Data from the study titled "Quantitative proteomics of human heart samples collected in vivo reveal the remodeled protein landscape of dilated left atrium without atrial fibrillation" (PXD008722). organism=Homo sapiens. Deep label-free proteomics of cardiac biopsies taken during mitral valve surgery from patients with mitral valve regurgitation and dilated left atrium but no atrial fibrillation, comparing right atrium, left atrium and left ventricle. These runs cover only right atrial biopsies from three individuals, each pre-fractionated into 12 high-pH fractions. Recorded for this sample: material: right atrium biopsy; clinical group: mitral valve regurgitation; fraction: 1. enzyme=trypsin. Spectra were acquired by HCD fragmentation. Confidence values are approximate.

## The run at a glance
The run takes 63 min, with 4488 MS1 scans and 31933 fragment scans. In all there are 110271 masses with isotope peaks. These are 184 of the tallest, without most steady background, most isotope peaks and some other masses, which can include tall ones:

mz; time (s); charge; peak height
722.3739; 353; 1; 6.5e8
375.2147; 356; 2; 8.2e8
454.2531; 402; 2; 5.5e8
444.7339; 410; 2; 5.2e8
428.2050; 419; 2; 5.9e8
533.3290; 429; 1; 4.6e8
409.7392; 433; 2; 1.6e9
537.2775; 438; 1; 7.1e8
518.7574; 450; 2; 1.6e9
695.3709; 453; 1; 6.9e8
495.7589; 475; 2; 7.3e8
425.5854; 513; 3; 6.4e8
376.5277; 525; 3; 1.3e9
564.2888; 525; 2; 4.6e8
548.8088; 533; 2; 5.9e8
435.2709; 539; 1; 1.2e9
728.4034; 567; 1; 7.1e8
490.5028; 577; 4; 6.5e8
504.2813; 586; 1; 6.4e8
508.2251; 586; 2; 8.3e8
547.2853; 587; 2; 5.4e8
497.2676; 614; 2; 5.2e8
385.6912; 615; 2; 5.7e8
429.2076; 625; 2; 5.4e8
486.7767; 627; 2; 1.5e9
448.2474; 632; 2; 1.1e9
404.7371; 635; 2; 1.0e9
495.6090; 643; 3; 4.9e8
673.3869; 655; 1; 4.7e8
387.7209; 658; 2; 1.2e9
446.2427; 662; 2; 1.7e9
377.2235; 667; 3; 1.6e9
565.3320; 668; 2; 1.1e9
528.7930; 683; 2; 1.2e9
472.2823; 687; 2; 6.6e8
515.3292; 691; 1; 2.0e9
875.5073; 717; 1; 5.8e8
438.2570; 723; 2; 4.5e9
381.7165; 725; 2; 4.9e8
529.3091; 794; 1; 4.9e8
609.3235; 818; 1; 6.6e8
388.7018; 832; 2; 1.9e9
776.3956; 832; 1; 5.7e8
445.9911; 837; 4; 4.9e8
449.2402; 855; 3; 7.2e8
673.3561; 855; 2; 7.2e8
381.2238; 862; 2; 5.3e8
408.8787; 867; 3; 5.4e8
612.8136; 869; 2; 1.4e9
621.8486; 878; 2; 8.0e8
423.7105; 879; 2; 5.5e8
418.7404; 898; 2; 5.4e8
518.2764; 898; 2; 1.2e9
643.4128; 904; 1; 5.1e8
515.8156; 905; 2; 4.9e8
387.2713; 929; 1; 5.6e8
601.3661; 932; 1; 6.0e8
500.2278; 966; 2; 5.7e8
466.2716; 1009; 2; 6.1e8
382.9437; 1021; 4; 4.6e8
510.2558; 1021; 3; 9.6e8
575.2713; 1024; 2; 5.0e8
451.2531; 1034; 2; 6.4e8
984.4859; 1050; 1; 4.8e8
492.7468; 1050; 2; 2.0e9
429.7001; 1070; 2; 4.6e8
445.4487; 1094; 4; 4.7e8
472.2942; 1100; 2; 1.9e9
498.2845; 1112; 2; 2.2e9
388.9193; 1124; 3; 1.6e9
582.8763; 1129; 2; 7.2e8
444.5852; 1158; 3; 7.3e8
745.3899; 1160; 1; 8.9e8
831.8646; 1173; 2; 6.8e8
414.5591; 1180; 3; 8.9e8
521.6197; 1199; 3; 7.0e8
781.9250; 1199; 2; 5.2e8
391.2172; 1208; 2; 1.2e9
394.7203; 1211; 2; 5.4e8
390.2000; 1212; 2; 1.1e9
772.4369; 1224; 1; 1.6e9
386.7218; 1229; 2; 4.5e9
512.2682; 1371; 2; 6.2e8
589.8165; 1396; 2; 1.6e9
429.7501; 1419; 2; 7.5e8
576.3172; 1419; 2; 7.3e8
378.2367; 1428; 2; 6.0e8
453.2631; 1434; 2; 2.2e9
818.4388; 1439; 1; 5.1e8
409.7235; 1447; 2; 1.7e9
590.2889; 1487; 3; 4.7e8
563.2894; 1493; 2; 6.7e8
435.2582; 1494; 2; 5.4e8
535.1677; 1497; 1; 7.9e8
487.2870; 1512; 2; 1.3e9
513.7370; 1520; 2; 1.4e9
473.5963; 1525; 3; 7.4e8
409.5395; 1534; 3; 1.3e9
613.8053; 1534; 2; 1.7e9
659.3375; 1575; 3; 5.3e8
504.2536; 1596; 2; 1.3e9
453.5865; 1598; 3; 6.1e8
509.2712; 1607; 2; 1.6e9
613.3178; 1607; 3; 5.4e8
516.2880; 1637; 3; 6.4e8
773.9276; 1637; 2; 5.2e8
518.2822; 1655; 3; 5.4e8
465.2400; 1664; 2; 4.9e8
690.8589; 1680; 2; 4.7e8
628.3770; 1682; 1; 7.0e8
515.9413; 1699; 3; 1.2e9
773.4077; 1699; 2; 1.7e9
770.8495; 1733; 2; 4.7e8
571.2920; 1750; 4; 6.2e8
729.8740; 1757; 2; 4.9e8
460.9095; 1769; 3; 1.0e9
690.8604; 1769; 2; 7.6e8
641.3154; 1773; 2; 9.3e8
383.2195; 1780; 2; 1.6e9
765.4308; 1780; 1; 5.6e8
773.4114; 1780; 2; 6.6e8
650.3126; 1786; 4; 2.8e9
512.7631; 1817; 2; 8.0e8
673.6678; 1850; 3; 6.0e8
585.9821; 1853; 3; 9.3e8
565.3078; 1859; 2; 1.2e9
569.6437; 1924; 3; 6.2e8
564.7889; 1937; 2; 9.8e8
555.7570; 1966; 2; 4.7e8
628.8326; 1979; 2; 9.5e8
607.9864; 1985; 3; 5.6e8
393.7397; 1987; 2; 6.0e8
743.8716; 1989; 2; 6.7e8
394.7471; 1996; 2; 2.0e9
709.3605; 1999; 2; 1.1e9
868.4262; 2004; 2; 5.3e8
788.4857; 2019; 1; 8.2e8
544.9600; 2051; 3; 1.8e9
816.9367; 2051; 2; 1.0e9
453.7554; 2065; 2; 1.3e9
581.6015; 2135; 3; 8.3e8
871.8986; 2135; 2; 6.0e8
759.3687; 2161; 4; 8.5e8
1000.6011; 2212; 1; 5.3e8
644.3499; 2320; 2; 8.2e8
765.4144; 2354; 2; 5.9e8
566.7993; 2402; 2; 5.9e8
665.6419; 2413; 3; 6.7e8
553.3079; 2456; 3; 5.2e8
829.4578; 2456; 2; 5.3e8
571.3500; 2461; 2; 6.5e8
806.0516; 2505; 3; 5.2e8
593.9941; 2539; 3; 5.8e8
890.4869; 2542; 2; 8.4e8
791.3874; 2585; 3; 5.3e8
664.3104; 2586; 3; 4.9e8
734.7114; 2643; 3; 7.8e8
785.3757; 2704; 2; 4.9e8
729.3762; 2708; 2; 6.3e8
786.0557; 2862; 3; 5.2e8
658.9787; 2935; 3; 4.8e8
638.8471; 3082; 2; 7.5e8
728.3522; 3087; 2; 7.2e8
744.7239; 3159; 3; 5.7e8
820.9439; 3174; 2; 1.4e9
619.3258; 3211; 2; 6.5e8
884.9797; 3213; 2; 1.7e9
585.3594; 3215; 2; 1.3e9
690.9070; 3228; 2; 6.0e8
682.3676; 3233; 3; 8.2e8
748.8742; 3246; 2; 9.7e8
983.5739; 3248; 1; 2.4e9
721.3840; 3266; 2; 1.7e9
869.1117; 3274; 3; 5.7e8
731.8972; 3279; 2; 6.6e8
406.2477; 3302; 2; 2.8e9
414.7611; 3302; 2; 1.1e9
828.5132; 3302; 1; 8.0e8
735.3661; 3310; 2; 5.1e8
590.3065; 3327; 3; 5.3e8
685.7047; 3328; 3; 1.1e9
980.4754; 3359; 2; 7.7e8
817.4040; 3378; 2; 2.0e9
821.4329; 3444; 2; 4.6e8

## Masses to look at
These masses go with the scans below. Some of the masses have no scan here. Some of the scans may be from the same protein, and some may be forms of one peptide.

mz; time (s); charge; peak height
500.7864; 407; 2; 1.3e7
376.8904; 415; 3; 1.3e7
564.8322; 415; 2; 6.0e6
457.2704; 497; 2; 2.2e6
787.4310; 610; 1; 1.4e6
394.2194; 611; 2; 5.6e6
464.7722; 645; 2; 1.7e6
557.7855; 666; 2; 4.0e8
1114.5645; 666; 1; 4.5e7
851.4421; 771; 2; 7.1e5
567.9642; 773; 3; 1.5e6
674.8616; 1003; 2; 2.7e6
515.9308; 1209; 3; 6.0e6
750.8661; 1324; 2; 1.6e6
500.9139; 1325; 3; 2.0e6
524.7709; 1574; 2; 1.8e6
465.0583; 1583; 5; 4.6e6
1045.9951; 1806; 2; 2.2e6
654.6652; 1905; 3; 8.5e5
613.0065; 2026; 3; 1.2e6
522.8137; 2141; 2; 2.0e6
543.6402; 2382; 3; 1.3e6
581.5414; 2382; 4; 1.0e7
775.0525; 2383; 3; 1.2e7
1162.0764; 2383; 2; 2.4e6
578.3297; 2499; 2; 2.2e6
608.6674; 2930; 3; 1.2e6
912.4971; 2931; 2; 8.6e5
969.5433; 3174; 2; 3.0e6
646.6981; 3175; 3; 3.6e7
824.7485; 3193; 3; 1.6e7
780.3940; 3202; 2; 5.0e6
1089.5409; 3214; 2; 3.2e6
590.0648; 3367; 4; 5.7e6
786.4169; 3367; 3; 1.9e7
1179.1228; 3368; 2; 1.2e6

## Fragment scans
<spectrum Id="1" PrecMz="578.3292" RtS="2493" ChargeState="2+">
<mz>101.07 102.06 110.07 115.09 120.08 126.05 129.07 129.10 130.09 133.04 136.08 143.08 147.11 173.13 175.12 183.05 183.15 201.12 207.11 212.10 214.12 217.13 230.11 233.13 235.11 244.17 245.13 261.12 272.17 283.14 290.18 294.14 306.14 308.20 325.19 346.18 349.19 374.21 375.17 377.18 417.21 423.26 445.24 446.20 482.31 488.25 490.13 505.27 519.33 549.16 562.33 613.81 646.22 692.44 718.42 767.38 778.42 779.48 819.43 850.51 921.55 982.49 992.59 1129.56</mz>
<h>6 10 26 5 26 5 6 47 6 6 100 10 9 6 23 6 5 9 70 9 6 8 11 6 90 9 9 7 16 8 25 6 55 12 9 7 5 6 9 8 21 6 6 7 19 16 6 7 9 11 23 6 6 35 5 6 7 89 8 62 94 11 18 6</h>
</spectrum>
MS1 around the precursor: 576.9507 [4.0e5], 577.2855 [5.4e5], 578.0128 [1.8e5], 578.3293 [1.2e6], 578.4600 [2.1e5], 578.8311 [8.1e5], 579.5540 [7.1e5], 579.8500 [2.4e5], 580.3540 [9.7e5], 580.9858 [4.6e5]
Peptide: YAAASLPPLPR (prob. 0.99)
Protein: HCLS1-binding protein 3 (HS1BP3, Q53T59)
Fragment annotation:
175.12 y1 +R
272.17 y2 +P
482.31 y4 +PL
290.18 y5(2+) +P
692.44 y6 +L
779.48 y7 +S
850.51 y8 +A
921.55 y9 +A
992.59 y10 +A
235.11 b2 +YA
306.14 b3 +A
377.18 b4 +A
562.33 y5-NH3
446.20 b5-H2O
207.11 a2
349.19 a4
115.09 int. AA-CO
143.08 int. AA
173.13 int. SL-CO
201.12 int. SL
212.10 int. AAS-H2O
214.12 int. AAA
230.11 int. AAS
308.20 int. LPP
136.08 imm(Y)

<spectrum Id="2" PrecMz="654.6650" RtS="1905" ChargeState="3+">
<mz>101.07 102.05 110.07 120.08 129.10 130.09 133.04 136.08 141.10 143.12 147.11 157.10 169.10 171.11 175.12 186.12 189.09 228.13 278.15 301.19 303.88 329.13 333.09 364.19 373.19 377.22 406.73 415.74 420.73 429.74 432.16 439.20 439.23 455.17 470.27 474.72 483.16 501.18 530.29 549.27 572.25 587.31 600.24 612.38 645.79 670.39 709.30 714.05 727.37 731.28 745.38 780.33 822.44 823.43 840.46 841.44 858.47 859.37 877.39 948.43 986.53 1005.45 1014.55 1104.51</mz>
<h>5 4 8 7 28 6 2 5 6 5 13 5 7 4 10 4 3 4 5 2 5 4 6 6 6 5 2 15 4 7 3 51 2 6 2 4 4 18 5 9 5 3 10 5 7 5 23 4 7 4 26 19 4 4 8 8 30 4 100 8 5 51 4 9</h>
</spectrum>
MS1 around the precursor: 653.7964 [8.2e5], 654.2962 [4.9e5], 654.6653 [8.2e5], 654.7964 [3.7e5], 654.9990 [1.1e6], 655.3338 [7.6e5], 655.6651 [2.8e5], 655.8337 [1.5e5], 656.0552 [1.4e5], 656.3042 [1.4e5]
Peptide: TSKNVGTGLVGAPAC(+57.02)GDVMK (prob. 0.99)
Protein: Iron-sulfur cluster assembly enzyme ISCU (ISCU, Q9H1K1)
Fragment annotation:
147.11 y1 +K
278.15 y2 +M
377.22 y3 +V
549.27 y5 +GD
709.30 y6 +C(+57.02)
780.33 y7 +A
877.39 y8 +P
439.20 y8(2+)
948.43 y9 +A
474.72 y9(2+)
1005.45 y10 +G
1104.51 y11 +V
189.09 b2 +TS
530.29 b5 +KNV
587.31 b6 +G
745.38 b8 +TG
373.19 b8(2+)
858.47 b9 +L
429.74 b9(2+)
1014.55 b11 +VG
129.10 y1-H2O
130.09 y1-NH3
859.37 y8-H2O
727.37 b8-H2O
364.19 b8-H2O(2+)
840.46 b9-H2O
841.44 b9-NH3
420.73 b9-H2O(2+)
470.27 b10-H2O(2+)
141.10 int. AP-CO
143.12 int. GL-CO
157.10 int. VG
169.10 int. AP
171.11 int. GL
228.13 int. VGA
329.13 int. PAC(+57.02)
333.09 int. C(+57.02)GD
432.16 int. C(+57.02)GDV
501.18 int. PAC(+57.02)GD
600.24 int. PAC(+57.02)GDV
133.04 imm(C(cam))

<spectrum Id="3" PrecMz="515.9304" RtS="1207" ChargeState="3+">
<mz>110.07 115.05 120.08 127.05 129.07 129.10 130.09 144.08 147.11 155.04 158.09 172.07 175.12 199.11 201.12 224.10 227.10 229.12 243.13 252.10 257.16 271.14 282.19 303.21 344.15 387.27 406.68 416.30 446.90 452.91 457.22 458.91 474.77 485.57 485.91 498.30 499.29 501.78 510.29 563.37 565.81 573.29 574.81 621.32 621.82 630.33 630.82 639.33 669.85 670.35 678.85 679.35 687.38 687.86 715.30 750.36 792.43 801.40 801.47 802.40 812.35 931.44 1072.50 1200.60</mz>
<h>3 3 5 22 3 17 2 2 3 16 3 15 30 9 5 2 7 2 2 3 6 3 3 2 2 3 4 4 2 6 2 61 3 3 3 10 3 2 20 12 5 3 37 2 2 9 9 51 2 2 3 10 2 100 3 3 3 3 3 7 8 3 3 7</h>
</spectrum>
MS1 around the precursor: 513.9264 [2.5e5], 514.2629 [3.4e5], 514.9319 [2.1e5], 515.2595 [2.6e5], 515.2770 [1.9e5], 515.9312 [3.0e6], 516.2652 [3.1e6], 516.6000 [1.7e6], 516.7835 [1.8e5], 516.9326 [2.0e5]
Peptide: GNPEEARNDFLKR (prob. 0.99)
Protein: Dehydrogenase/reductase SDR family member 6 (BDH2, Q9BUT1)
Fragment annotation:
175.12 y1 +R
303.21 y2 +K
416.30 y3 +L
563.37 y4 +F
282.19 y4(2+)
792.43 y6 +ND
474.77 y7(2+) +R
510.29 y8(2+) +A
574.81 y9(2+) +E
639.33 y10(2+) +E
687.86 y11(2+) +P
458.91 y11(3+)
172.07 b2 +GN
158.09 y1-NH3
501.78 y8-NH3(2+)
565.81 y9-H2O(2+)
630.33 y10-H2O(2+)
630.82 y10-NH3(2+)
678.85 y11-H2O(2+)
679.35 y11-NH3(2+)
155.04 b2-NH3
252.10 b3-NH3
144.08 a2
199.11 int. PE-CO
227.10 int. PE
457.22 int. ARND
120.08 imm(F)

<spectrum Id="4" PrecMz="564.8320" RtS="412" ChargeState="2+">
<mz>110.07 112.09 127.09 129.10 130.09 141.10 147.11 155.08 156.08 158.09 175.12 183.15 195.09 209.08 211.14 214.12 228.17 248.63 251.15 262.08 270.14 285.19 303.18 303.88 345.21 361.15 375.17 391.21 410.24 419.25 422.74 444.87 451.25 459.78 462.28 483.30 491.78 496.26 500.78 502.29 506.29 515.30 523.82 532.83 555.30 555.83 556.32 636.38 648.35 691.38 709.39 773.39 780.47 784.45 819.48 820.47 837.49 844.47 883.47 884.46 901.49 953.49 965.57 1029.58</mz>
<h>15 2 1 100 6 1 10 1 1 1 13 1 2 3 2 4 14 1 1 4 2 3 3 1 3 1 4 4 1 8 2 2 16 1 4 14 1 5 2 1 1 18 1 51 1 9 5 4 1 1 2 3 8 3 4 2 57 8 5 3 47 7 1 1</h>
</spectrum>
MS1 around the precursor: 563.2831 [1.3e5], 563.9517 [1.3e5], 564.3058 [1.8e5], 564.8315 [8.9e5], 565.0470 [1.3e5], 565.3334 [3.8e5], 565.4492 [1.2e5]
Peptide: VKGPVRM(+15.99)PTK (prob. 0.99)
Protein: Small ribosomal subunit protein uS10 (RPS20, P60866)
Fragment annotation:
147.11 y1 +K
345.21 y3 +PT
648.35 y5 +RM(+15.99)
844.47 y7 +PV
422.74 y7(2+)
901.49 y8 +G
451.25 y8(2+)
1029.58 y9 +K
515.30 y9(2+)
228.17 b2 +VK
285.19 b3 +G
784.45 b7
491.78 b9(2+) +PT
129.10 y1-H2O
130.09 y1-NH3
780.47 y7-CH4SO
837.49 y8-CH4SO
883.47 y8-H2O
884.46 y8-NH3
419.25 y8-CH4SO(2+)
483.30 y9-CH4SO(2+)
506.29 y9-H2O(2+)
211.14 b2-NH3
532.83 parent-CH4SO(2+)
555.83 parent-H2O(2+)
556.32 parent-NH3(2+)
112.09 imm(R-NH3)

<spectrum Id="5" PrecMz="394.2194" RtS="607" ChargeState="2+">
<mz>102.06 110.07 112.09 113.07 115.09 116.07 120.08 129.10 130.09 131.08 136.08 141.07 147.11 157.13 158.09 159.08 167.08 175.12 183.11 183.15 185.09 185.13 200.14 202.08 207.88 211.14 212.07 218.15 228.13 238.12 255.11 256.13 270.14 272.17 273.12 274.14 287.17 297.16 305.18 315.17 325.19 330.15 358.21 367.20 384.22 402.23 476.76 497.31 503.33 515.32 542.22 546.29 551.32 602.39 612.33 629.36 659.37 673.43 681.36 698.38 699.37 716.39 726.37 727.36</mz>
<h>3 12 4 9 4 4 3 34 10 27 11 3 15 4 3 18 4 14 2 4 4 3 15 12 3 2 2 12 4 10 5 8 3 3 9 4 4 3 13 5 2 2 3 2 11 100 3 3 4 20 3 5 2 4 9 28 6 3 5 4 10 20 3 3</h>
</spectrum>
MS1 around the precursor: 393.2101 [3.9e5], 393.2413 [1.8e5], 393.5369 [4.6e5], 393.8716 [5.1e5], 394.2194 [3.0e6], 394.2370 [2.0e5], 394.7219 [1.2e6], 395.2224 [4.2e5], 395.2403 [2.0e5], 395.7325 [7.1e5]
Peptide: ASNLPSAK (prob. 0.99)
Protein: Isoform 8 of Dysferlin (DYSF, O75923-8)
Fragment annotation:
147.11 y1 +K
218.15 y2 +A
305.18 y3 +S
402.23 y4 +P
515.32 y5 +L
629.36 y6 +N
716.39 y7 +S
159.08 b2 +AS
273.12 b3 +N
129.10 y1-H2O
130.09 y1-NH3
200.14 y2-H2O
287.17 y3-H2O
384.22 y4-H2O
497.31 y5-H2O
612.33 y6-NH3
698.38 y7-H2O
699.37 y7-NH3
141.07 b2-H2O
255.11 b3-H2O
131.08 a2
167.08 int. PS-H2O
183.15 int. LP-CO
185.09 int. PS
202.08 int. SN
211.14 int. LP
228.13 int. NL
238.12 int. PSA-H2O
256.13 int. PSA
297.16 int. SNL-H2O
315.17 int. SNL
325.19 int. NLP

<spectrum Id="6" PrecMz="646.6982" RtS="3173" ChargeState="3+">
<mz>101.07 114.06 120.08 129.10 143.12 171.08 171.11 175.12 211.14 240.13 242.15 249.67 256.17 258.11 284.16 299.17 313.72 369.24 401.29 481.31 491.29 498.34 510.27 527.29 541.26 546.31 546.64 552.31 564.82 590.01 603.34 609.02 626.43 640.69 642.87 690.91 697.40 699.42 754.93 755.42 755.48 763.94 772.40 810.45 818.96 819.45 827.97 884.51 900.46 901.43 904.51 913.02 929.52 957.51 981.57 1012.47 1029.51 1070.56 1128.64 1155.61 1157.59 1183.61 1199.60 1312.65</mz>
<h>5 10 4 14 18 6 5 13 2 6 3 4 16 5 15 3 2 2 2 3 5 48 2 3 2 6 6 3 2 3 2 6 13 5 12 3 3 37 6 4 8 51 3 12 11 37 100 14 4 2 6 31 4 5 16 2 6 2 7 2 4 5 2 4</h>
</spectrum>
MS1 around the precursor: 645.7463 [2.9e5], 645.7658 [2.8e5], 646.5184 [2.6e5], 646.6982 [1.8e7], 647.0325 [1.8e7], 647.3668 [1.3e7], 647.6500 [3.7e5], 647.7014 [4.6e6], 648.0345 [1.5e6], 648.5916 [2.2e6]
Peptide: (+42.01)-AGLQELRFPEEKPLLR (prob. 0.99)
Protein: Isoform 3 of Protein NDRG4 (NDRG4, Q9ULP0-3) (or a close relative)
Fragment annotation:
175.12 y1 +R
401.29 y3 +LL
498.34 y4 +P
249.67 y4(2+)
626.43 y5 +K
313.72 y5(2+)
755.48 y6 +E
884.51 y7 +E
981.57 y8 +P
491.29 y8(2+)
1128.64 y9 +F
564.82 y9(2+)
642.87 y10(2+) +R
699.42 y11(2+) +L
763.94 y12(2+) +E
827.97 y13(2+) +Q
552.31 y13(3+)
590.01 y14(3+) +L
913.02 y15(2+) +G
609.02 y15(3+)
114.06 b1 +(+42.01)-A
171.08 b2 +G
284.16 b3 +L
541.26 b5 +QE
810.45 b7 +LR
957.51 b8 +F
1183.61 b10 +PE
1312.65 b11 +E
481.31 y4-NH3
369.24 y6-H2O(2+)
690.91 y11-NH3(2+)
754.93 y12-H2O(2+)
755.42 y12-NH3(2+)
818.96 y13-H2O(2+)
819.45 y13-NH3(2+)
904.51 y15-NH3(2+)
256.17 a3
929.52 a8
1155.61 a10
640.69 parent-H2O(3+)
143.12 int. GL-CO
171.11 int. GL
211.14 int. PL
242.15 int. LQ
258.11 int. QE
299.17 int. GLQ
527.29 int. QELR
101.07 imm(Q)
120.08 imm(F)

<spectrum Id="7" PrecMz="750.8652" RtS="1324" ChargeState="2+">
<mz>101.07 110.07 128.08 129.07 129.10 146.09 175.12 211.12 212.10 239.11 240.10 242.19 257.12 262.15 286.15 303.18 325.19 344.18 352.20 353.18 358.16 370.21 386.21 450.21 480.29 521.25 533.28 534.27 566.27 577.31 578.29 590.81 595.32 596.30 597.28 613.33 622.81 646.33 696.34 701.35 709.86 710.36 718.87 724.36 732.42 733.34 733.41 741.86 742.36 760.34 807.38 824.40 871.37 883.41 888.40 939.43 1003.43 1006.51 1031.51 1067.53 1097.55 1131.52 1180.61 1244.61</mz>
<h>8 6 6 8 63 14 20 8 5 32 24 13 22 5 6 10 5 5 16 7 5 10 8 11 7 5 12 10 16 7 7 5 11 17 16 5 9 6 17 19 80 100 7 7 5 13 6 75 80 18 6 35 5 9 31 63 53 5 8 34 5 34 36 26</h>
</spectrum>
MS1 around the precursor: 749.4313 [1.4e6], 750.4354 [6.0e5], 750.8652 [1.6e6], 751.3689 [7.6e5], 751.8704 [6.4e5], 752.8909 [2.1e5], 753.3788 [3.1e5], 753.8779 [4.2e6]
Peptide: QQLKDQYFM(+15.99)QR (prob. 0.99)
Protein: STE20-like serine/threonine-protein kinase (SLK, Q9H2G2)
Fragment annotation:
175.12 y1 +R
303.18 y2 +Q
450.21 y3 +M(+15.99)
597.28 y4 +F
760.34 y5 +Y
888.40 y6 +Q
1003.43 y7 +D
1131.52 y8 +K
566.27 y8(2+)
1244.61 y9 +L
622.81 y9(2+)
257.12 b2 +QQ
370.21 b3 +L
613.33 b5 +KD
286.15 y2-NH3
386.21 y3-CH4SO
533.28 y4-CH4SO
696.34 y5-CH4SO
824.40 y6-CH4SO
871.37 y6-NH3
939.43 y7-CH4SO
1067.53 y8-CH4SO
534.27 y8-CH4SO(2+)
1180.61 y9-CH4SO
590.81 y9-CH4SO(2+)
239.11 b2-H2O
240.10 b2-NH3
352.20 b3-H2O
353.18 b3-NH3
480.29 b4-H2O
595.32 b5-H2O
596.30 b5-NH3
724.36 b6-NH3
101.07 a1
718.87 parent-CH4SO(2+)
741.86 parent-H2O(2+)
742.36 parent-NH3(2+)
242.19 int. LK

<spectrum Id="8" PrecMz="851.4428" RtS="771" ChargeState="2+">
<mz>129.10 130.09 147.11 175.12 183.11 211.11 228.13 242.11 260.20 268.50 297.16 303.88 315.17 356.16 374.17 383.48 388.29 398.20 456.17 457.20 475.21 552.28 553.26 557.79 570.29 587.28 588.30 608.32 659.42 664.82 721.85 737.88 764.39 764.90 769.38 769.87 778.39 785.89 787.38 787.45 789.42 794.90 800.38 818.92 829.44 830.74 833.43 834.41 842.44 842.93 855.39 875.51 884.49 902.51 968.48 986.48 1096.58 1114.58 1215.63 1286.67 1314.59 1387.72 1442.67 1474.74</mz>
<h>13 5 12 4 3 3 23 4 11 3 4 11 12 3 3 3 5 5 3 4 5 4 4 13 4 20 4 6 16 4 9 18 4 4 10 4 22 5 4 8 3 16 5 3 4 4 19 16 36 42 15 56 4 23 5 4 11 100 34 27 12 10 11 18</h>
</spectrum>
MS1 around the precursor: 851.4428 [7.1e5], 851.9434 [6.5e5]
Peptide: INSTATPDQDRDKIK (prob. 0.99)
Protein: STE20-like serine/threonine-protein kinase (SLK, Q9H2G2)
Fragment annotation:
147.11 y1 +K
260.20 y2 +I
388.29 y3 +K
659.42 y5 +RD
902.51 y7 +QD
1114.58 y9 +PD
557.79 y9(2+)
1215.63 y10 +T
608.32 y10(2+)
1286.67 y11 +A
1387.72 y12 +T
1474.74 y13 +S
737.88 y13(2+)
794.90 y14(2+) +N
228.13 b2 +IN
315.17 b3 +S
588.30 b6 +TAT
800.38 b8 +PD
1314.59 b12
1442.67 b13 +K
721.85 b13(2+)
778.39 b14(2+) +I
129.10 y1-H2O
130.09 y1-NH3
884.49 y7-H2O
1096.58 y9-H2O
785.89 y14-H2O(2+)
211.11 b2-NH3
297.16 b3-H2O
398.20 b4-H2O
570.29 b6-H2O
769.38 b14-H2O(2+)
769.87 b14-NH3(2+)
842.44 parent-H2O(2+)
842.93 parent-NH3(2+)
374.17 int. NSTA
456.17 int. PDQD

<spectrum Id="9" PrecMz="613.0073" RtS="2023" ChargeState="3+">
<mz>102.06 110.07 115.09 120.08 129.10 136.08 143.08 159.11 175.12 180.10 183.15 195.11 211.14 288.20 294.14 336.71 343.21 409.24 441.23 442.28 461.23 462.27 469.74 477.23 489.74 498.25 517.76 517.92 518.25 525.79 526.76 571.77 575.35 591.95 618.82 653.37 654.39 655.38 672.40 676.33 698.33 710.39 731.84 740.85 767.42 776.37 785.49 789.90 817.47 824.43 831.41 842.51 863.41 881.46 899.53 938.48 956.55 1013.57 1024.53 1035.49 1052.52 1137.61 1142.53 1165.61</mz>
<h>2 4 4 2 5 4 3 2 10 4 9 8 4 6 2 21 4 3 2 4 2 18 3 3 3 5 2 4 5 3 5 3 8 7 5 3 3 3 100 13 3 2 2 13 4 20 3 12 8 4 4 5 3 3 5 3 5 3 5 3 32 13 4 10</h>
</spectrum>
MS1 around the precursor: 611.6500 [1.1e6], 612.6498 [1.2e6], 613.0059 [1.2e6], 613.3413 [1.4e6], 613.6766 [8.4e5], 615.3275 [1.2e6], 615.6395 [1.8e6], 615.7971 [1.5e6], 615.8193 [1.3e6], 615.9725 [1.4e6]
Peptide: SVRVPNGGGGGGGLPISTVR (prob. 0.99)
Protein: Cyclin-dependent kinase 4 (CDK4, P11802)
Fragment annotation:
175.12 y1 +R
462.27 y4 +STV
575.35 y5 +I
672.40 y6 +P
336.71 y6(2+)
785.49 y7 +L
842.51 y8 +G
899.53 y9 +G
956.55 y10 +G
1013.57 y11 +G
343.21 b3 +SVR
442.28 b4 +V
653.37 b6 +PN
710.39 b7 +G
767.42 b8 +G
824.43 b9 +G
881.46 b10 +G
441.23 b10(2+)
938.48 b11 +G
469.74 b11(2+)
498.25 b12(2+) +G
1052.52 b13 +G
526.76 b13(2+)
1165.61 b14 +L
654.39 y6-H2O
655.38 y6-NH3
461.23 b11-NH3(2+)
489.74 b12-NH3(2+)
1035.49 b13-NH3
517.76 b13-H2O(2+)
518.25 b13-NH3(2+)
159.11 a2
1024.53 a13
1137.61 a14
183.15 int. LP-CO
211.14 int. LP

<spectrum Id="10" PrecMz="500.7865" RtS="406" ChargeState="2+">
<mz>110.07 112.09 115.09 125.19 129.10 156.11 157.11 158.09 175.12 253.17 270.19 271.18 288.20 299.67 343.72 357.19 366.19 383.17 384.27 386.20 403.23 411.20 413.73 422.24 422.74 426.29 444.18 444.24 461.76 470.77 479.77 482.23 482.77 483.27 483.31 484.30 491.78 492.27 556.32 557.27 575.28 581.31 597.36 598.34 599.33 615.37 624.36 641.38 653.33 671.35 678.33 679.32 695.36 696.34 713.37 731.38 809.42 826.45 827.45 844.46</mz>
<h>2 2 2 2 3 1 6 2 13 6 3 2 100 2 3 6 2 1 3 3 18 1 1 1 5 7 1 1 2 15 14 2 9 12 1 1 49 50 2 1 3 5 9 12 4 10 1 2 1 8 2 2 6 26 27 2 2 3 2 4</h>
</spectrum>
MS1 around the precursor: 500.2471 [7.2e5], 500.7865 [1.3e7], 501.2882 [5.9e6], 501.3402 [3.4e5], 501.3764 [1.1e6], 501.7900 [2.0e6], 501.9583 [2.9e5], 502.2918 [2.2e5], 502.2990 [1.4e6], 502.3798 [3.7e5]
Peptide: IRRGDDLR (prob. 0.50); alternatively LRRGDDLR (prob. 0.50)
I/L variants: identical fragment masses.
Protein: Epsin-1 (EPN1, Q9Y6I3) (or a close relative)
Fragment annotation for the leading candidate:
175.12 y1 +R
288.20 y2 +L
403.23 y3 +D
575.28 y5 +GD
731.38 y6 +R
366.19 y6(2+)
444.24 y7(2+) +R
270.19 b2 +IR
426.29 b3 +R
483.31 b4 +G
598.34 b5 +D
299.67 b5(2+)
713.37 b6 +D
357.19 b6(2+)
826.45 b7 +L
413.73 b7(2+)
157.11 y1-H2O
158.09 y1-NH3
271.18 y2-NH3
386.20 y3-NH3
557.27 y5-H2O
253.17 b2-NH3
581.31 b5-NH3
695.36 b6-H2O
696.34 b6-NH3
809.42 b7-NH3
491.78 parent-H2O(2+)
492.27 parent-NH3(2+)
444.18 int. RGDD
112.09 imm(R-NH3)

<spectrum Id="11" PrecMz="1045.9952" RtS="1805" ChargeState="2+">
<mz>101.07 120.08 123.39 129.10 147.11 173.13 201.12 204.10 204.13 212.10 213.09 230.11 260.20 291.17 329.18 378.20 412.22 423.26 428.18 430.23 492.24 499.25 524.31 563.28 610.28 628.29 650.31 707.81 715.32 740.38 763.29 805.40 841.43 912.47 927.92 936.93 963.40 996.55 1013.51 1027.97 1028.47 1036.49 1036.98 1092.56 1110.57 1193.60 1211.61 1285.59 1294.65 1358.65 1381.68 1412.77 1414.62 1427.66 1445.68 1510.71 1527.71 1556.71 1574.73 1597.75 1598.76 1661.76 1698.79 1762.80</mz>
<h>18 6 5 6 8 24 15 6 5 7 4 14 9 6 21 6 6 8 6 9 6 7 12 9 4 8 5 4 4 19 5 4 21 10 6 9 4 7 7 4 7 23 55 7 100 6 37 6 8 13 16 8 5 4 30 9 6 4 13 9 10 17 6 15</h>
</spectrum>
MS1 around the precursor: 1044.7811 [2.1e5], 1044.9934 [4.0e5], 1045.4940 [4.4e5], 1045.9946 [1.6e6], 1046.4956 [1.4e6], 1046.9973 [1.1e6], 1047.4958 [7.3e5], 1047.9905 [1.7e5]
Peptide: TVQTSESM(+15.99)TPTATSETYLK (prob. 0.99)
Protein: AFG1-like ATPase (AFG1L, Q8WV93)
Fragment annotation:
147.11 y1 +K
260.20 y2 +L
423.26 y3 +Y
524.31 y4 +T
740.38 y6 +SE
841.43 y7 +T
912.47 y8 +A
1013.51 y9 +T
1110.57 y10 +P
1211.61 y11 +T
1358.65 y12 +M(+15.99)
1445.68 y13 +S
1574.73 y14 +E
1661.76 y15 +S
1762.80 y16 +T
201.12 b2 +TV
329.18 b3 +Q
430.23 b4 +T
129.10 y1-H2O
1092.56 y10-H2O
1193.60 y11-H2O
1294.65 y12-CH4SO
1381.68 y13-CH4SO
1427.66 y13-H2O
1510.71 y14-CH4SO
1556.71 y14-H2O
1597.75 y15-CH4SO
936.93 y17-H2O(2+)
412.22 b4-H2O
499.25 b5-H2O
628.29 b6-H2O
715.32 b7-H2O
963.40 b9-H2O
173.13 a2
1036.98 parent-H2O(2+)
212.10 int. QT-H2O
230.11 int. QT
101.07 imm(Q)
1598.76 y15-CH4SO+i

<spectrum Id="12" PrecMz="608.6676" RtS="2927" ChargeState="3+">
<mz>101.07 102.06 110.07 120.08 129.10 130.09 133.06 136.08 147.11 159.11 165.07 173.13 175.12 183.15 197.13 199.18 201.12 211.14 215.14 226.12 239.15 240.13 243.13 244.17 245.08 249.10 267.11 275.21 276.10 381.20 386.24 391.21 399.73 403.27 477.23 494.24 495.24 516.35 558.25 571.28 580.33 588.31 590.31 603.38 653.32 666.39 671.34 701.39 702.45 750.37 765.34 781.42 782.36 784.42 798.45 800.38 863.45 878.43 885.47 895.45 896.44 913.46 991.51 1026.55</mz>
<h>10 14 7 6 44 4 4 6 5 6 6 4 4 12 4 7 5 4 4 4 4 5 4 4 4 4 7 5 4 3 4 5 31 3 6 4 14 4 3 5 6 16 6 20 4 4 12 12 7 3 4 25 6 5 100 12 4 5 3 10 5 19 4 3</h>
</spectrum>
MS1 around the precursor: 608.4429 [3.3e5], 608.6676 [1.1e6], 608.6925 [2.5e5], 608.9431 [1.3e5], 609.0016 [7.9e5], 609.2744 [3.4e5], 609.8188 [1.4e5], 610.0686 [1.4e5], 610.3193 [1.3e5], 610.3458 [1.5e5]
Peptide: ELKENGELLPILRGEN (prob. 0.99)
Protein: Glutaredoxin-3 (GLRX3, O76003)
Fragment annotation:
133.06 y1 +N
588.31 y5
701.39 y6 +I
798.45 y7 +P
399.73 y7(2+)
243.13 b2 +EL
671.34 b6
800.38 b7 +E
913.46 b8 +L
1026.55 b9 +L
245.08 y2-NH3
571.28 y5-NH3
781.42 y7-NH3
391.21 y7-NH3(2+)
653.32 b6-H2O
782.36 b7-H2O
895.45 b8-H2O
896.44 b8-NH3
102.06 a1
215.14 a2
885.47 a8
183.15 int. LP-CO
211.14 int. LP
666.39 int. PILRGE

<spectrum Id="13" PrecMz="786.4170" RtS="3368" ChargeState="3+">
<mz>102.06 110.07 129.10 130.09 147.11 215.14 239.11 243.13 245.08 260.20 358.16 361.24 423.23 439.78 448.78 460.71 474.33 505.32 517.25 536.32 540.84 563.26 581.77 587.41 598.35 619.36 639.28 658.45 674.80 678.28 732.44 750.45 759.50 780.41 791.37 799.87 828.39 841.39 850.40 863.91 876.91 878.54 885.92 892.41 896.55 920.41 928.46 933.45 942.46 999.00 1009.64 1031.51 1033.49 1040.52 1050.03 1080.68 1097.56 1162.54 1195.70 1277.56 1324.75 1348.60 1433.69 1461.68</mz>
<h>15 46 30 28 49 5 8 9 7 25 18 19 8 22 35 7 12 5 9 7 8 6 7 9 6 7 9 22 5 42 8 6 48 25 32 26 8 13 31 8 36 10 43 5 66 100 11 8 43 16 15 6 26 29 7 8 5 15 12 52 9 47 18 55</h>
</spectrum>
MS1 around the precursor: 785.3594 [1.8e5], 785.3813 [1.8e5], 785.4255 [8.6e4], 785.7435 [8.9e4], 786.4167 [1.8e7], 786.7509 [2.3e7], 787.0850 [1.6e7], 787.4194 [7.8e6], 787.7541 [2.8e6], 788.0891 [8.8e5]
Peptide: RYNEDLELEDAIHTAILTLK (prob. 0.99)
Protein: Proteasome subunit alpha type-2 (PSMA2, P25787)
Fragment annotation:
147.11 y1 +K
260.20 y2 +L
361.24 y3 +T
474.33 y4 +L
587.41 y5 +I
658.45 y6 +A
759.50 y7 +T
896.55 y8 +H
448.78 y8(2+)
1009.64 y9 +I
505.32 y9(2+)
1080.68 y10 +A
540.84 y10(2+)
1195.70 y11 +D
598.35 y11(2+)
1324.75 y12 +E
563.26 b4
678.28 b5 +D
791.37 b6 +L
920.41 b7 +E
460.71 b7(2+)
1033.49 b8 +L
517.25 b8(2+)
1162.54 b9 +E
581.77 b9(2+)
1277.56 b10 +D
639.28 b10(2+)
1348.60 b11 +A
674.80 b11(2+)
1461.68 b12 +I
799.87 b13(2+) +H
850.40 b14(2+) +T
885.92 b15(2+) +A
942.46 b16(2+) +I
999.00 b17(2+) +L
129.10 y1-H2O
130.09 y1-NH3
878.54 y8-H2O
439.78 y8-H2O(2+)
841.39 b14-H2O(2+)
876.91 b15-H2O(2+)
933.45 b16-H2O(2+)
1040.52 b18-H2O(2+)
892.41 a7
1433.69 a12
780.41 parent-H2O(3+)
215.14 int. LT
239.11 int. HT
243.13 int. LE
245.08 int. ED
358.16 int. EDL
423.23 int. AIHT
102.06 imm(E)
110.07 imm(H)

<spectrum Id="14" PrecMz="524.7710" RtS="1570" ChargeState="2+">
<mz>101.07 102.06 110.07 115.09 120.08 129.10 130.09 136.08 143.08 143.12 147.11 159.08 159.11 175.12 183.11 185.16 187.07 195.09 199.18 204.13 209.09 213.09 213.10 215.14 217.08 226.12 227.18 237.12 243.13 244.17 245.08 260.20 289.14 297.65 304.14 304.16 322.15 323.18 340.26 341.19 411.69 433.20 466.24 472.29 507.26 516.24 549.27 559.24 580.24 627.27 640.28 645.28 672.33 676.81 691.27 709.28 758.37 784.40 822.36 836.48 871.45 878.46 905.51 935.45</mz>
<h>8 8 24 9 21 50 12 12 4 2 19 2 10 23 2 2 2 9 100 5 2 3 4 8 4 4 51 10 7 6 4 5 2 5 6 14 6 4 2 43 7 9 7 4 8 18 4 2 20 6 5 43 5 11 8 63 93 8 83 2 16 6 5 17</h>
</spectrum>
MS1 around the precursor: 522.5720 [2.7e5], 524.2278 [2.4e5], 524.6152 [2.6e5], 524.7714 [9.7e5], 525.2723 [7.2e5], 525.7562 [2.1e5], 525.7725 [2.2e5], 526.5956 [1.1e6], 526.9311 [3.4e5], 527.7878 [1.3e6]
Peptide: LLIEM(+15.99)EQ(+0.98)R (prob. 0.99)
Protein: Creatine kinase B-type (CKB, P12277)
Fragment annotation:
175.12 y1 +R
304.16 y2 +Q(+0.98)
433.20 y3 +E
580.24 y4 +M(+15.99)
709.28 y5 +E
822.36 y6 +I
411.69 y6(2+)
935.45 y7 +L
227.18 b2 +LL
340.26 b3 +I
516.24 y4-CH4SO
645.28 y5-CH4SO
691.27 y5-H2O
758.37 y6-CH4SO
871.45 y7-CH4SO
199.18 a2
215.14 int. IE-CO
243.13 int. IE
102.06 imm(E)

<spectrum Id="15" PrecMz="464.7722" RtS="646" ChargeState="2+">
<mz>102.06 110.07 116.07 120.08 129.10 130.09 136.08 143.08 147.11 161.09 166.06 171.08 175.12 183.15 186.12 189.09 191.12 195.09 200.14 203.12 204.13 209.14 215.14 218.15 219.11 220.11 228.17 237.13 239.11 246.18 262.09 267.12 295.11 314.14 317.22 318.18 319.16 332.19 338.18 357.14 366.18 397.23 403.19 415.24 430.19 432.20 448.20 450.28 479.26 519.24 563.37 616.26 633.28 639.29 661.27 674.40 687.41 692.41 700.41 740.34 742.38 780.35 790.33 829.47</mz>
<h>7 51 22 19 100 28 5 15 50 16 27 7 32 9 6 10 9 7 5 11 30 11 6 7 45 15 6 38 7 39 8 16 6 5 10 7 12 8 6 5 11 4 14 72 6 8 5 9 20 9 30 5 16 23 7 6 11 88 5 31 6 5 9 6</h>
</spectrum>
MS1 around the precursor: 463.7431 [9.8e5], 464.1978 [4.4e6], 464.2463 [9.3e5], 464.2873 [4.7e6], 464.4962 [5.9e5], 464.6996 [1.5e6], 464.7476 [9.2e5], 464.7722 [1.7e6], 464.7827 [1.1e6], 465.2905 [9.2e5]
Peptide: VHEIFKR (prob. 0.99)
Protein: DNA-directed RNA polymerase II subunit RPB1 (POLR2A, P24928)
Fragment annotation:
175.12 y1 +R
450.28 y3 +FK
563.37 y4 +I
692.41 y5 +E
829.47 y6 +H
415.24 y6(2+)
237.13 b2 +VH
366.18 b3 +E
479.26 b4 +I
674.40 y5-H2O
209.14 a2
338.18 a3
102.06 imm(E)
110.07 imm(H)
120.08 imm(F)

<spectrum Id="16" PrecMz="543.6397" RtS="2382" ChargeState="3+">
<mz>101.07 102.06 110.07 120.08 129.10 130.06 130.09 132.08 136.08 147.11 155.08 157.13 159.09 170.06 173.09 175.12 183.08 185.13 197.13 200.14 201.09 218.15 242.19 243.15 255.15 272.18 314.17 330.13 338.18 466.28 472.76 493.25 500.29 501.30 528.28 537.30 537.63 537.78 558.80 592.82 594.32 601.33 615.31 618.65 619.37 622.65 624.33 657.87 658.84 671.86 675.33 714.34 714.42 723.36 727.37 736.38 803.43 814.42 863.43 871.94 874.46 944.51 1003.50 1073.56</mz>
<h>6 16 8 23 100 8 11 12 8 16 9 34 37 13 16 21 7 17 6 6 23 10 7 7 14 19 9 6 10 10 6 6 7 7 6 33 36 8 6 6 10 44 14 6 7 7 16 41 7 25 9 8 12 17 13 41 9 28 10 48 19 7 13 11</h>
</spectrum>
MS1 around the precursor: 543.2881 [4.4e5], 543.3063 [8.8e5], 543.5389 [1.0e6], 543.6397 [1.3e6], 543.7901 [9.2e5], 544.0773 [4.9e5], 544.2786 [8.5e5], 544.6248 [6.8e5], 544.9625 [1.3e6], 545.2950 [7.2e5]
Peptide: EAILKEAERELQAK picked at isotope +1 (prob. 0.99)
Protein: Septin-10 (SEPTIN10, Q9P0V9)
Fragment annotation:
147.11 y1 +K
218.15 y2 +A
944.51 y8
472.76 y8(2+)
1073.56 y9 +E
601.33 y10(2+) +K
657.87 y11(2+) +L
714.42 y12(2+) +I
500.29 y13(3+) +A
201.09 b2 +EA
314.17 b3 +I
129.10 y1-H2O
130.09 y1-NH3
528.28 y9-H2O(2+)
592.82 y10-NH3(2+)
183.08 b2-H2O
102.06 a1
173.09 a2
537.30 parent-H2O(3+)
537.63 parent-NH3(3+)
330.13 int. EAE
101.07 imm(Q)

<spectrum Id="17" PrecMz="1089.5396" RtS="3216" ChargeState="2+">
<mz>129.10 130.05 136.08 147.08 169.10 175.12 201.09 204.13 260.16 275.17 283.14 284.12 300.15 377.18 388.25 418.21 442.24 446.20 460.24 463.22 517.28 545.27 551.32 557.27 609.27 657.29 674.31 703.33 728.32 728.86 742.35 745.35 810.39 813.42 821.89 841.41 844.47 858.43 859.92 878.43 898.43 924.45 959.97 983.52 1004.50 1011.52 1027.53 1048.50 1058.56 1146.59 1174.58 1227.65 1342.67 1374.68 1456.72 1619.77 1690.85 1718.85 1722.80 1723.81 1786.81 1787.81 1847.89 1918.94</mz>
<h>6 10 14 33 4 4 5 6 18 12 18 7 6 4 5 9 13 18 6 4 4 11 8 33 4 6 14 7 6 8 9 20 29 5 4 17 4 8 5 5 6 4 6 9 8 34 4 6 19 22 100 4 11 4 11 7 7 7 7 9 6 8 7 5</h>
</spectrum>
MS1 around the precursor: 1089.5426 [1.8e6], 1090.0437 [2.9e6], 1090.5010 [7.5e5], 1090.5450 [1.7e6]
Peptide: no reliable match

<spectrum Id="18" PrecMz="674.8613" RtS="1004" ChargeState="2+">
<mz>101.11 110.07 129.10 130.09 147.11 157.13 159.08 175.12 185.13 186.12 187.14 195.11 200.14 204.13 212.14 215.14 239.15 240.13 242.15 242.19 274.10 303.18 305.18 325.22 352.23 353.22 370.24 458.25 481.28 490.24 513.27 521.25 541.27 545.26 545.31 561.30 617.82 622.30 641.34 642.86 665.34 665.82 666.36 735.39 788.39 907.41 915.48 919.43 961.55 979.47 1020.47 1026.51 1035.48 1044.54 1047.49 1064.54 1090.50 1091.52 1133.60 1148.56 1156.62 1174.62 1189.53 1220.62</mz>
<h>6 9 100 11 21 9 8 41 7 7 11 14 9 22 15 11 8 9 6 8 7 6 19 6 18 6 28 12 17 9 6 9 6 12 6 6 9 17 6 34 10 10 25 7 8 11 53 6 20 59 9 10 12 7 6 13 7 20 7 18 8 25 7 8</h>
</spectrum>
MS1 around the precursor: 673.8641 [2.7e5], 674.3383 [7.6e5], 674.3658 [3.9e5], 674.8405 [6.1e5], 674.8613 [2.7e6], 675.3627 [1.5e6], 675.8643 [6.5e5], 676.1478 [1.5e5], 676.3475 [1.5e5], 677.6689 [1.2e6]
Peptide: KLQPM(+15.99)ITSETGK (prob. 0.99)
Protein: Serum response factor (SRF, P11831)
Fragment annotation:
147.11 y1 +K
204.13 y2 +G
305.18 y3 +T
521.25 y5 +SE
622.30 y6 +T
735.39 y7 +I
979.47 y9 +PM(+15.99)
490.24 y9(2+)
1220.62 y11 +LQ
242.19 b2 +KL
370.24 b3 +Q
458.25 b8(2+)
1044.54 b9 +E
129.10 y1-H2O
130.09 y1-NH3
186.12 y2-H2O
915.48 y9-CH4SO
1090.50 y10-NH3
545.26 y10-H2O(2+)
1156.62 y11-CH4SO
352.23 b3-H2O
353.22 b3-NH3
101.11 a1
642.86 parent-CH4SO(2+)
Apparently also in the isolation window: QKATMQDLEQR, 2+, precursor 674.34. Ions: y1 175.12, y2 303.18, y4 545.31, y6 788.39, y7 919.43, y8 1020.47, y9 1091.52

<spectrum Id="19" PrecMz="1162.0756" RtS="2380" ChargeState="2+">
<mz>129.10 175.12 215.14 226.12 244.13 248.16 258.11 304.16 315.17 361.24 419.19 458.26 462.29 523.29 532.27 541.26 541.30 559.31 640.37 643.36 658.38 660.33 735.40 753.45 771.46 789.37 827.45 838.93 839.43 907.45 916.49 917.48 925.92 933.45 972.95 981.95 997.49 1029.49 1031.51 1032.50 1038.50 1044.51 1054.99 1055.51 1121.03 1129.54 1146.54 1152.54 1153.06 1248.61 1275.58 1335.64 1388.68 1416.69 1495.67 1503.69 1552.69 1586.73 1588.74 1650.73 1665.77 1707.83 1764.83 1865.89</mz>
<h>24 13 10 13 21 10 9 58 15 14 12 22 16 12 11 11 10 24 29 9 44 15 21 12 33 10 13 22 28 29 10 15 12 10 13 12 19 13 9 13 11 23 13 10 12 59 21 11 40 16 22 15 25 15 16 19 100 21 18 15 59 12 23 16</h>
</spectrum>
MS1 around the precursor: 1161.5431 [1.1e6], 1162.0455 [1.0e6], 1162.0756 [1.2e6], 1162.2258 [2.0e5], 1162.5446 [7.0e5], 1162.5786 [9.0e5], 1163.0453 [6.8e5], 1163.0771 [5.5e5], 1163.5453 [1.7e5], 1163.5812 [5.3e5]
Peptide: LTDKTVIGC(+57.02)SGFHGDC(+57.02)LTLTK (prob. 0.99)
Protein: Proteasome subunit beta type-1 (PSMB1, P20618)
Fragment annotation:
248.16 y2 +TK
361.24 y3 +L
462.29 y4 +T
735.40 y6 +C(+57.02)L
907.45 y8 +GD
1044.51 y9 +H
1248.61 y11 +GF
1335.64 y12 +S
1495.67 y13 +C(+57.02)
1552.69 y14 +G
1665.77 y15 +I
1764.83 y16 +V
1865.89 y17 +T
933.45 y17(2+)
997.49 y18(2+) +K
215.14 b2 +LT
458.26 b4 +DK
559.31 b5 +T
658.38 b6 +V
771.46 b7 +I
1416.69 b13
1588.74 b15 +GD
981.95 b18(2+) +C(+57.02)LT
1038.50 b19(2+) +L
129.10 y1-H2O
541.30 b5-H2O
640.37 b6-H2O
753.45 b7-H2O
972.95 b18-H2O(2+)
1029.49 b19-H2O(2+)
1153.06 parent-H2O(2+)
244.13 int. DK

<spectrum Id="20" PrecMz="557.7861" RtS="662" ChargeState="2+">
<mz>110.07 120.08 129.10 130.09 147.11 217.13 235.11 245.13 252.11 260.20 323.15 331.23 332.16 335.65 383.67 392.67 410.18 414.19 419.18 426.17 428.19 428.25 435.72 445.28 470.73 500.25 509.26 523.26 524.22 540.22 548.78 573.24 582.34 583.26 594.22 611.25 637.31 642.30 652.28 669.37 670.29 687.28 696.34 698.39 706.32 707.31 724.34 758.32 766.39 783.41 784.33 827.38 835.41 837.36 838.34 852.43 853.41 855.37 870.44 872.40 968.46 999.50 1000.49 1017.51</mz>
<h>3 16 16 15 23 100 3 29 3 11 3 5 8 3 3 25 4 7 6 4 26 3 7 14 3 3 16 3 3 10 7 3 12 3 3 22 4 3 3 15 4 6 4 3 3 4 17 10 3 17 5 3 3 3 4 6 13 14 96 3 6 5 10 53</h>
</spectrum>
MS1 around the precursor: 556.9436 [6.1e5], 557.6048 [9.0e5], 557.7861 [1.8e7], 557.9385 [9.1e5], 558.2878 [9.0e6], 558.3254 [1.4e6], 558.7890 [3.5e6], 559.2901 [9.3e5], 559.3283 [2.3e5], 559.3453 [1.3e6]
Peptide: PFSNSHNALK (prob. 0.99)
Protein: Creatine kinase B-type (CKB, P12277)
Fragment annotation:
147.11 y1 +K
260.20 y2 +L
331.23 y3 +A
445.28 y4 +N
582.34 y5 +H
669.37 y6 +S
783.41 y7 +N
870.44 y8 +S
435.72 y8(2+)
1017.51 y9 +F
509.26 y9(2+)
245.13 b2 +PF
332.16 b3 +S
670.29 b6 +NSH
335.65 b6(2+)
784.33 b7 +N
392.67 b7(2+)
855.37 b8 +A
428.19 b8(2+)
968.46 b9 +L
129.10 y1-H2O
130.09 y1-NH3
428.25 y4-NH3
766.39 y7-NH3
852.43 y8-H2O
853.41 y8-NH3
999.50 y9-H2O
1000.49 y9-NH3
500.25 y9-H2O(2+)
652.28 b6-H2O
383.67 b7-H2O(2+)
837.36 b8-H2O
838.34 b8-NH3
419.18 b8-H2O(2+)
217.13 a2
827.38 a8
548.78 parent-H2O(2+)
235.11 int. FS
252.11 int. HN
323.15 int. HNA
410.18 int. SHNA
426.17 int. SNSH
110.07 imm(H)
120.08 imm(F)

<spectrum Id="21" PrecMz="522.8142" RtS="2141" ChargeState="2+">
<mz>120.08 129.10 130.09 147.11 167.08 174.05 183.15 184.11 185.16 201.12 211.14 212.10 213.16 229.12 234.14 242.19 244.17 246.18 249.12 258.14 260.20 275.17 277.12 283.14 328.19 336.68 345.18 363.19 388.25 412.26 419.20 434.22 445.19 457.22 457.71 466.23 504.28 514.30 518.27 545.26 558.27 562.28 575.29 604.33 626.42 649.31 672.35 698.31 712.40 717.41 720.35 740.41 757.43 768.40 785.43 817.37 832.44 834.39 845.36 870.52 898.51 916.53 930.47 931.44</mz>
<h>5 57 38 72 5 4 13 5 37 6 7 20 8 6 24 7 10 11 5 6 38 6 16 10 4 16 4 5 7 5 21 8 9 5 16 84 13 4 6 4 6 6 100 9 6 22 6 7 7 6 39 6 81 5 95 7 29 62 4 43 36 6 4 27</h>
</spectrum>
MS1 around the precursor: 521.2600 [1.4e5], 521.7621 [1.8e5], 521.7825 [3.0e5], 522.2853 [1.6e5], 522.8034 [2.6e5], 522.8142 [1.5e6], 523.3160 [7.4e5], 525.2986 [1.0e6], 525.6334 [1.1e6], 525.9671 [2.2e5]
Peptide: RFDVGPILK (prob. 0.99)
Protein: Methionyl-tRNA formyltransferase, mitochondrial (MTFMT, Q96DP5)
Fragment annotation:
147.11 y1 +K
260.20 y2 +L
626.42 y6
419.20 b3 +RFD
518.27 b4 +V
575.29 b5 +G
672.35 b6 +P
336.68 b6(2+)
785.43 b7 +I
898.51 b8 +L
129.10 y1-H2O
130.09 y1-NH3
242.19 y2-H2O
558.27 b5-NH3
768.40 b7-NH3
757.43 a7
870.52 a8
514.30 parent-NH3(2+)
120.08 imm(F)

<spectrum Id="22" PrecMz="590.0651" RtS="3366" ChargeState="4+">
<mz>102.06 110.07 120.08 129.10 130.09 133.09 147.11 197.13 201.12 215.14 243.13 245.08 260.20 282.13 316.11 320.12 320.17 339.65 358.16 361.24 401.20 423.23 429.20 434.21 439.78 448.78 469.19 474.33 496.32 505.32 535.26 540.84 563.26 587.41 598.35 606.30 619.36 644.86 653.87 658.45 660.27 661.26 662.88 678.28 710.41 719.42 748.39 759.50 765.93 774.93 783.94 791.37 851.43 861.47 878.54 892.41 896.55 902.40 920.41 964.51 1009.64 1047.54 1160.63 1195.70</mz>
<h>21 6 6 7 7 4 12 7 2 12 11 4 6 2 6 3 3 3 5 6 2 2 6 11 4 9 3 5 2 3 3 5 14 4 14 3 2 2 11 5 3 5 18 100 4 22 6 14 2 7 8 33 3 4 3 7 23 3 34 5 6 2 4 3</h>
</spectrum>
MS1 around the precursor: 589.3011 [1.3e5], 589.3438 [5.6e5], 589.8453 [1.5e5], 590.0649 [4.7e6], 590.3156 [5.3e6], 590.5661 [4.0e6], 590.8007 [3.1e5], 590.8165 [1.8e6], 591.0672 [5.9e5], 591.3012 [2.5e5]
Same neutral mass as scan 13, at another charge and at about the same time. The peaks in common include scan 13's y7, y8, y8(2+), y9, y9(2+), y10(2+), y11 and y11(2+).
Peptide: RYNEDLELEDAIHTAILTLK (prob. 0.99)
Protein: Proteasome subunit alpha type-2 (PSMA2, P25787)
Fragment annotation:
147.11 y1 +K
260.20 y2 +L
361.24 y3 +T
474.33 y4 +L
587.41 y5 +I
658.45 y6 +A
759.50 y7 +T
896.55 y8 +H
448.78 y8(2+)
1009.64 y9 +I
505.32 y9(2+)
540.84 y10(2+) +A
1195.70 y11 +D
598.35 y11(2+)
662.88 y12(2+) +E
719.42 y13(2+) +L
783.94 y14(2+) +E
320.17 b2 +RY
434.21 b3 +N
563.26 b4 +E
282.13 b4(2+)
678.28 b5 +D
339.65 b5(2+)
791.37 b6 +L
920.41 b7 +E
129.10 y1-H2O
130.09 y1-NH3
878.54 y8-H2O
439.78 y8-H2O(2+)
496.32 y9-H2O(2+)
653.87 y12-H2O(2+)
710.41 y13-H2O(2+)
774.93 y14-H2O(2+)
660.27 b5-H2O
661.26 b5-NH3
902.40 b7-H2O
535.26 a4
892.41 a7
197.13 int. LT-H2O
215.14 int. LT
243.13 int. LE
245.08 int. ED
316.11 int. EDA
358.16 int. EDL
423.23 int. AIHT
429.20 int. LEDA
102.06 imm(E)
110.07 imm(H)

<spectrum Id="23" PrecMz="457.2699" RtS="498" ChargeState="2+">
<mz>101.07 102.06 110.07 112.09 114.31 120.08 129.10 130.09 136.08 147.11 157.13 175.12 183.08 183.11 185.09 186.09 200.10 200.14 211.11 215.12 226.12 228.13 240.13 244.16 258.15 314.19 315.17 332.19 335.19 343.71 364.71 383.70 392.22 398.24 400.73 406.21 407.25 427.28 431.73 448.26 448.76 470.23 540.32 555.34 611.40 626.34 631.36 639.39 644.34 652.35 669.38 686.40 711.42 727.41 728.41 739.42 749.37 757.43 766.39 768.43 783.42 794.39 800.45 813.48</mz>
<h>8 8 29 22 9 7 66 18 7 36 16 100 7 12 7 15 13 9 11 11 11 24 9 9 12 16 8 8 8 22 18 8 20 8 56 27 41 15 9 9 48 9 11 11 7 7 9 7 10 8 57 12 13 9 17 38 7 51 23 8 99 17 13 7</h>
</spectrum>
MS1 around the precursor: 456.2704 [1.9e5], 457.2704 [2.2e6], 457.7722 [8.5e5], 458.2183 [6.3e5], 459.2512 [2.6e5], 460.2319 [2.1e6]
Peptide: INNQLRR (prob. 0.95)
Protein: DNA-directed RNA polymerase II subunit RPB1 (POLR2A, P24928)
Fragment annotation:
175.12 y1 +R
686.40 y5
343.71 y5(2+)
800.45 y6 +N
400.73 y6(2+)
228.13 b2 +IN
470.23 b4 +NQ
739.42 b6 +LR
314.19 y2-NH3
427.28 y3-NH3
555.34 y4-NH3
669.38 y5-NH3
335.19 y5-NH3(2+)
783.42 y6-NH3
392.22 y6-NH3(2+)
211.11 b2-NH3
200.14 a2
711.42 a6
448.26 parent-H2O(2+)
448.76 parent-NH3(2+)
101.07 imm(Q)
112.09 imm(R-NH3)

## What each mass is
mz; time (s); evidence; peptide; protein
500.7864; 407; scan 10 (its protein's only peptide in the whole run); IRRGDDLR (I or L uncertain); EPN1 (or a close relative) (rests on one peptide)
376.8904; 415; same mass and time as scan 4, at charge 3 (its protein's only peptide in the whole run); VKGPVRM(+15.99)PTK; RPS20 (rests on one peptide)
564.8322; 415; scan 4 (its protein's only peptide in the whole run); VKGPVRM(+15.99)PTK; RPS20 (rests on one peptide)
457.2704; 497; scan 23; INNQLRR; POLR2A
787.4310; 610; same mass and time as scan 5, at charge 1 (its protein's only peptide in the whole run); ASNLPSAK; DYSF (rests on one peptide)
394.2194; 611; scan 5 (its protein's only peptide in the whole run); ASNLPSAK; DYSF (rests on one peptide)
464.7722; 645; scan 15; VHEIFKR; POLR2A
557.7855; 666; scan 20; PFSNSHNALK; CKB
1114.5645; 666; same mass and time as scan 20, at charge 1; PFSNSHNALK; CKB
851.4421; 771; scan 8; INSTATPDQDRDKIK; SLK
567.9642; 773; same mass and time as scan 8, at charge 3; INSTATPDQDRDKIK; SLK
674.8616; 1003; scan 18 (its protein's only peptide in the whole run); KLQPM(+15.99)ITSETGK; SRF (rests on one peptide)
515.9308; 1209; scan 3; GNPEEARNDFLKR; BDH2
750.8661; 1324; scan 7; QQLKDQYFM(+15.99)QR; SLK
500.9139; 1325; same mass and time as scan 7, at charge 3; QQLKDQYFM(+15.99)QR; SLK
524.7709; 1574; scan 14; LLIEM(+15.99)EQ(+0.98)R; CKB
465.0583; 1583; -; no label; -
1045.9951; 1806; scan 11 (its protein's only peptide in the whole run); TVQTSESM(+15.99)TPTATSETYLK; AFG1L (rests on one peptide)
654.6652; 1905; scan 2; TSKNVGTGLVGAPAC(+57.02)GDVMK; ISCU
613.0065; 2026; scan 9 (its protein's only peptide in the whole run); SVRVPNGGGGGGGLPISTVR; CDK4 (rests on one peptide)
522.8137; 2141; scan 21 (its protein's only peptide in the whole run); RFDVGPILK; MTFMT (rests on one peptide)
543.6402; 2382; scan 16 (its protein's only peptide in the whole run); EAILKEAERELQAK picked at isotope +1; SEPTIN10 (rests on one peptide)
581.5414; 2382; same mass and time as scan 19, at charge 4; LTDKTVIGC(+57.02)SGFHGDC(+57.02)LTLTK; PSMB1
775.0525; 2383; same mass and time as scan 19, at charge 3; LTDKTVIGC(+57.02)SGFHGDC(+57.02)LTLTK; PSMB1
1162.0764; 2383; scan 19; LTDKTVIGC(+57.02)SGFHGDC(+57.02)LTLTK; PSMB1
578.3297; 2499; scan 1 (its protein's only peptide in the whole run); YAAASLPPLPR; HS1BP3 (rests on one peptide)
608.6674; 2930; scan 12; ELKENGELLPILRGEN; GLRX3
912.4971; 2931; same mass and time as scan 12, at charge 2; ELKENGELLPILRGEN; GLRX3
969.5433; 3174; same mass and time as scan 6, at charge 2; (+42.01)-AGLQELRFPEEKPLLR; NDRG4 (or a close relative)
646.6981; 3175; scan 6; (+42.01)-AGLQELRFPEEKPLLR; NDRG4 (or a close relative)
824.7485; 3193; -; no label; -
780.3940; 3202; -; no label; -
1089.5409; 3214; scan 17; no label; -
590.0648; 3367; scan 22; RYNEDLELEDAIHTAILTLK; PSMA2
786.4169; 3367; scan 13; RYNEDLELEDAIHTAILTLK; PSMA2
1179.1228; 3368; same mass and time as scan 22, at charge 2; RYNEDLELEDAIHTAILTLK; PSMA2

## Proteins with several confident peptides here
- Scans 7 and 8: 2 peptides of STE20-like serine/threonine-protein kinase (SLK, Q9H2G2). These scans cover residues 1025-1035 and 1092-1106 of its 1235 residues.
- Scans 14 and 20: 2 peptides of Creatine kinase B-type (CKB, P12277). These scans cover residues 2-11 and 359-366 of its 381 residues.
- Scans 15 and 23: 2 peptides of DNA-directed RNA polymerase II subunit RPB1 (POLR2A, P24928). These scans cover residues 221-227 and 286-292 of its 1970 residues.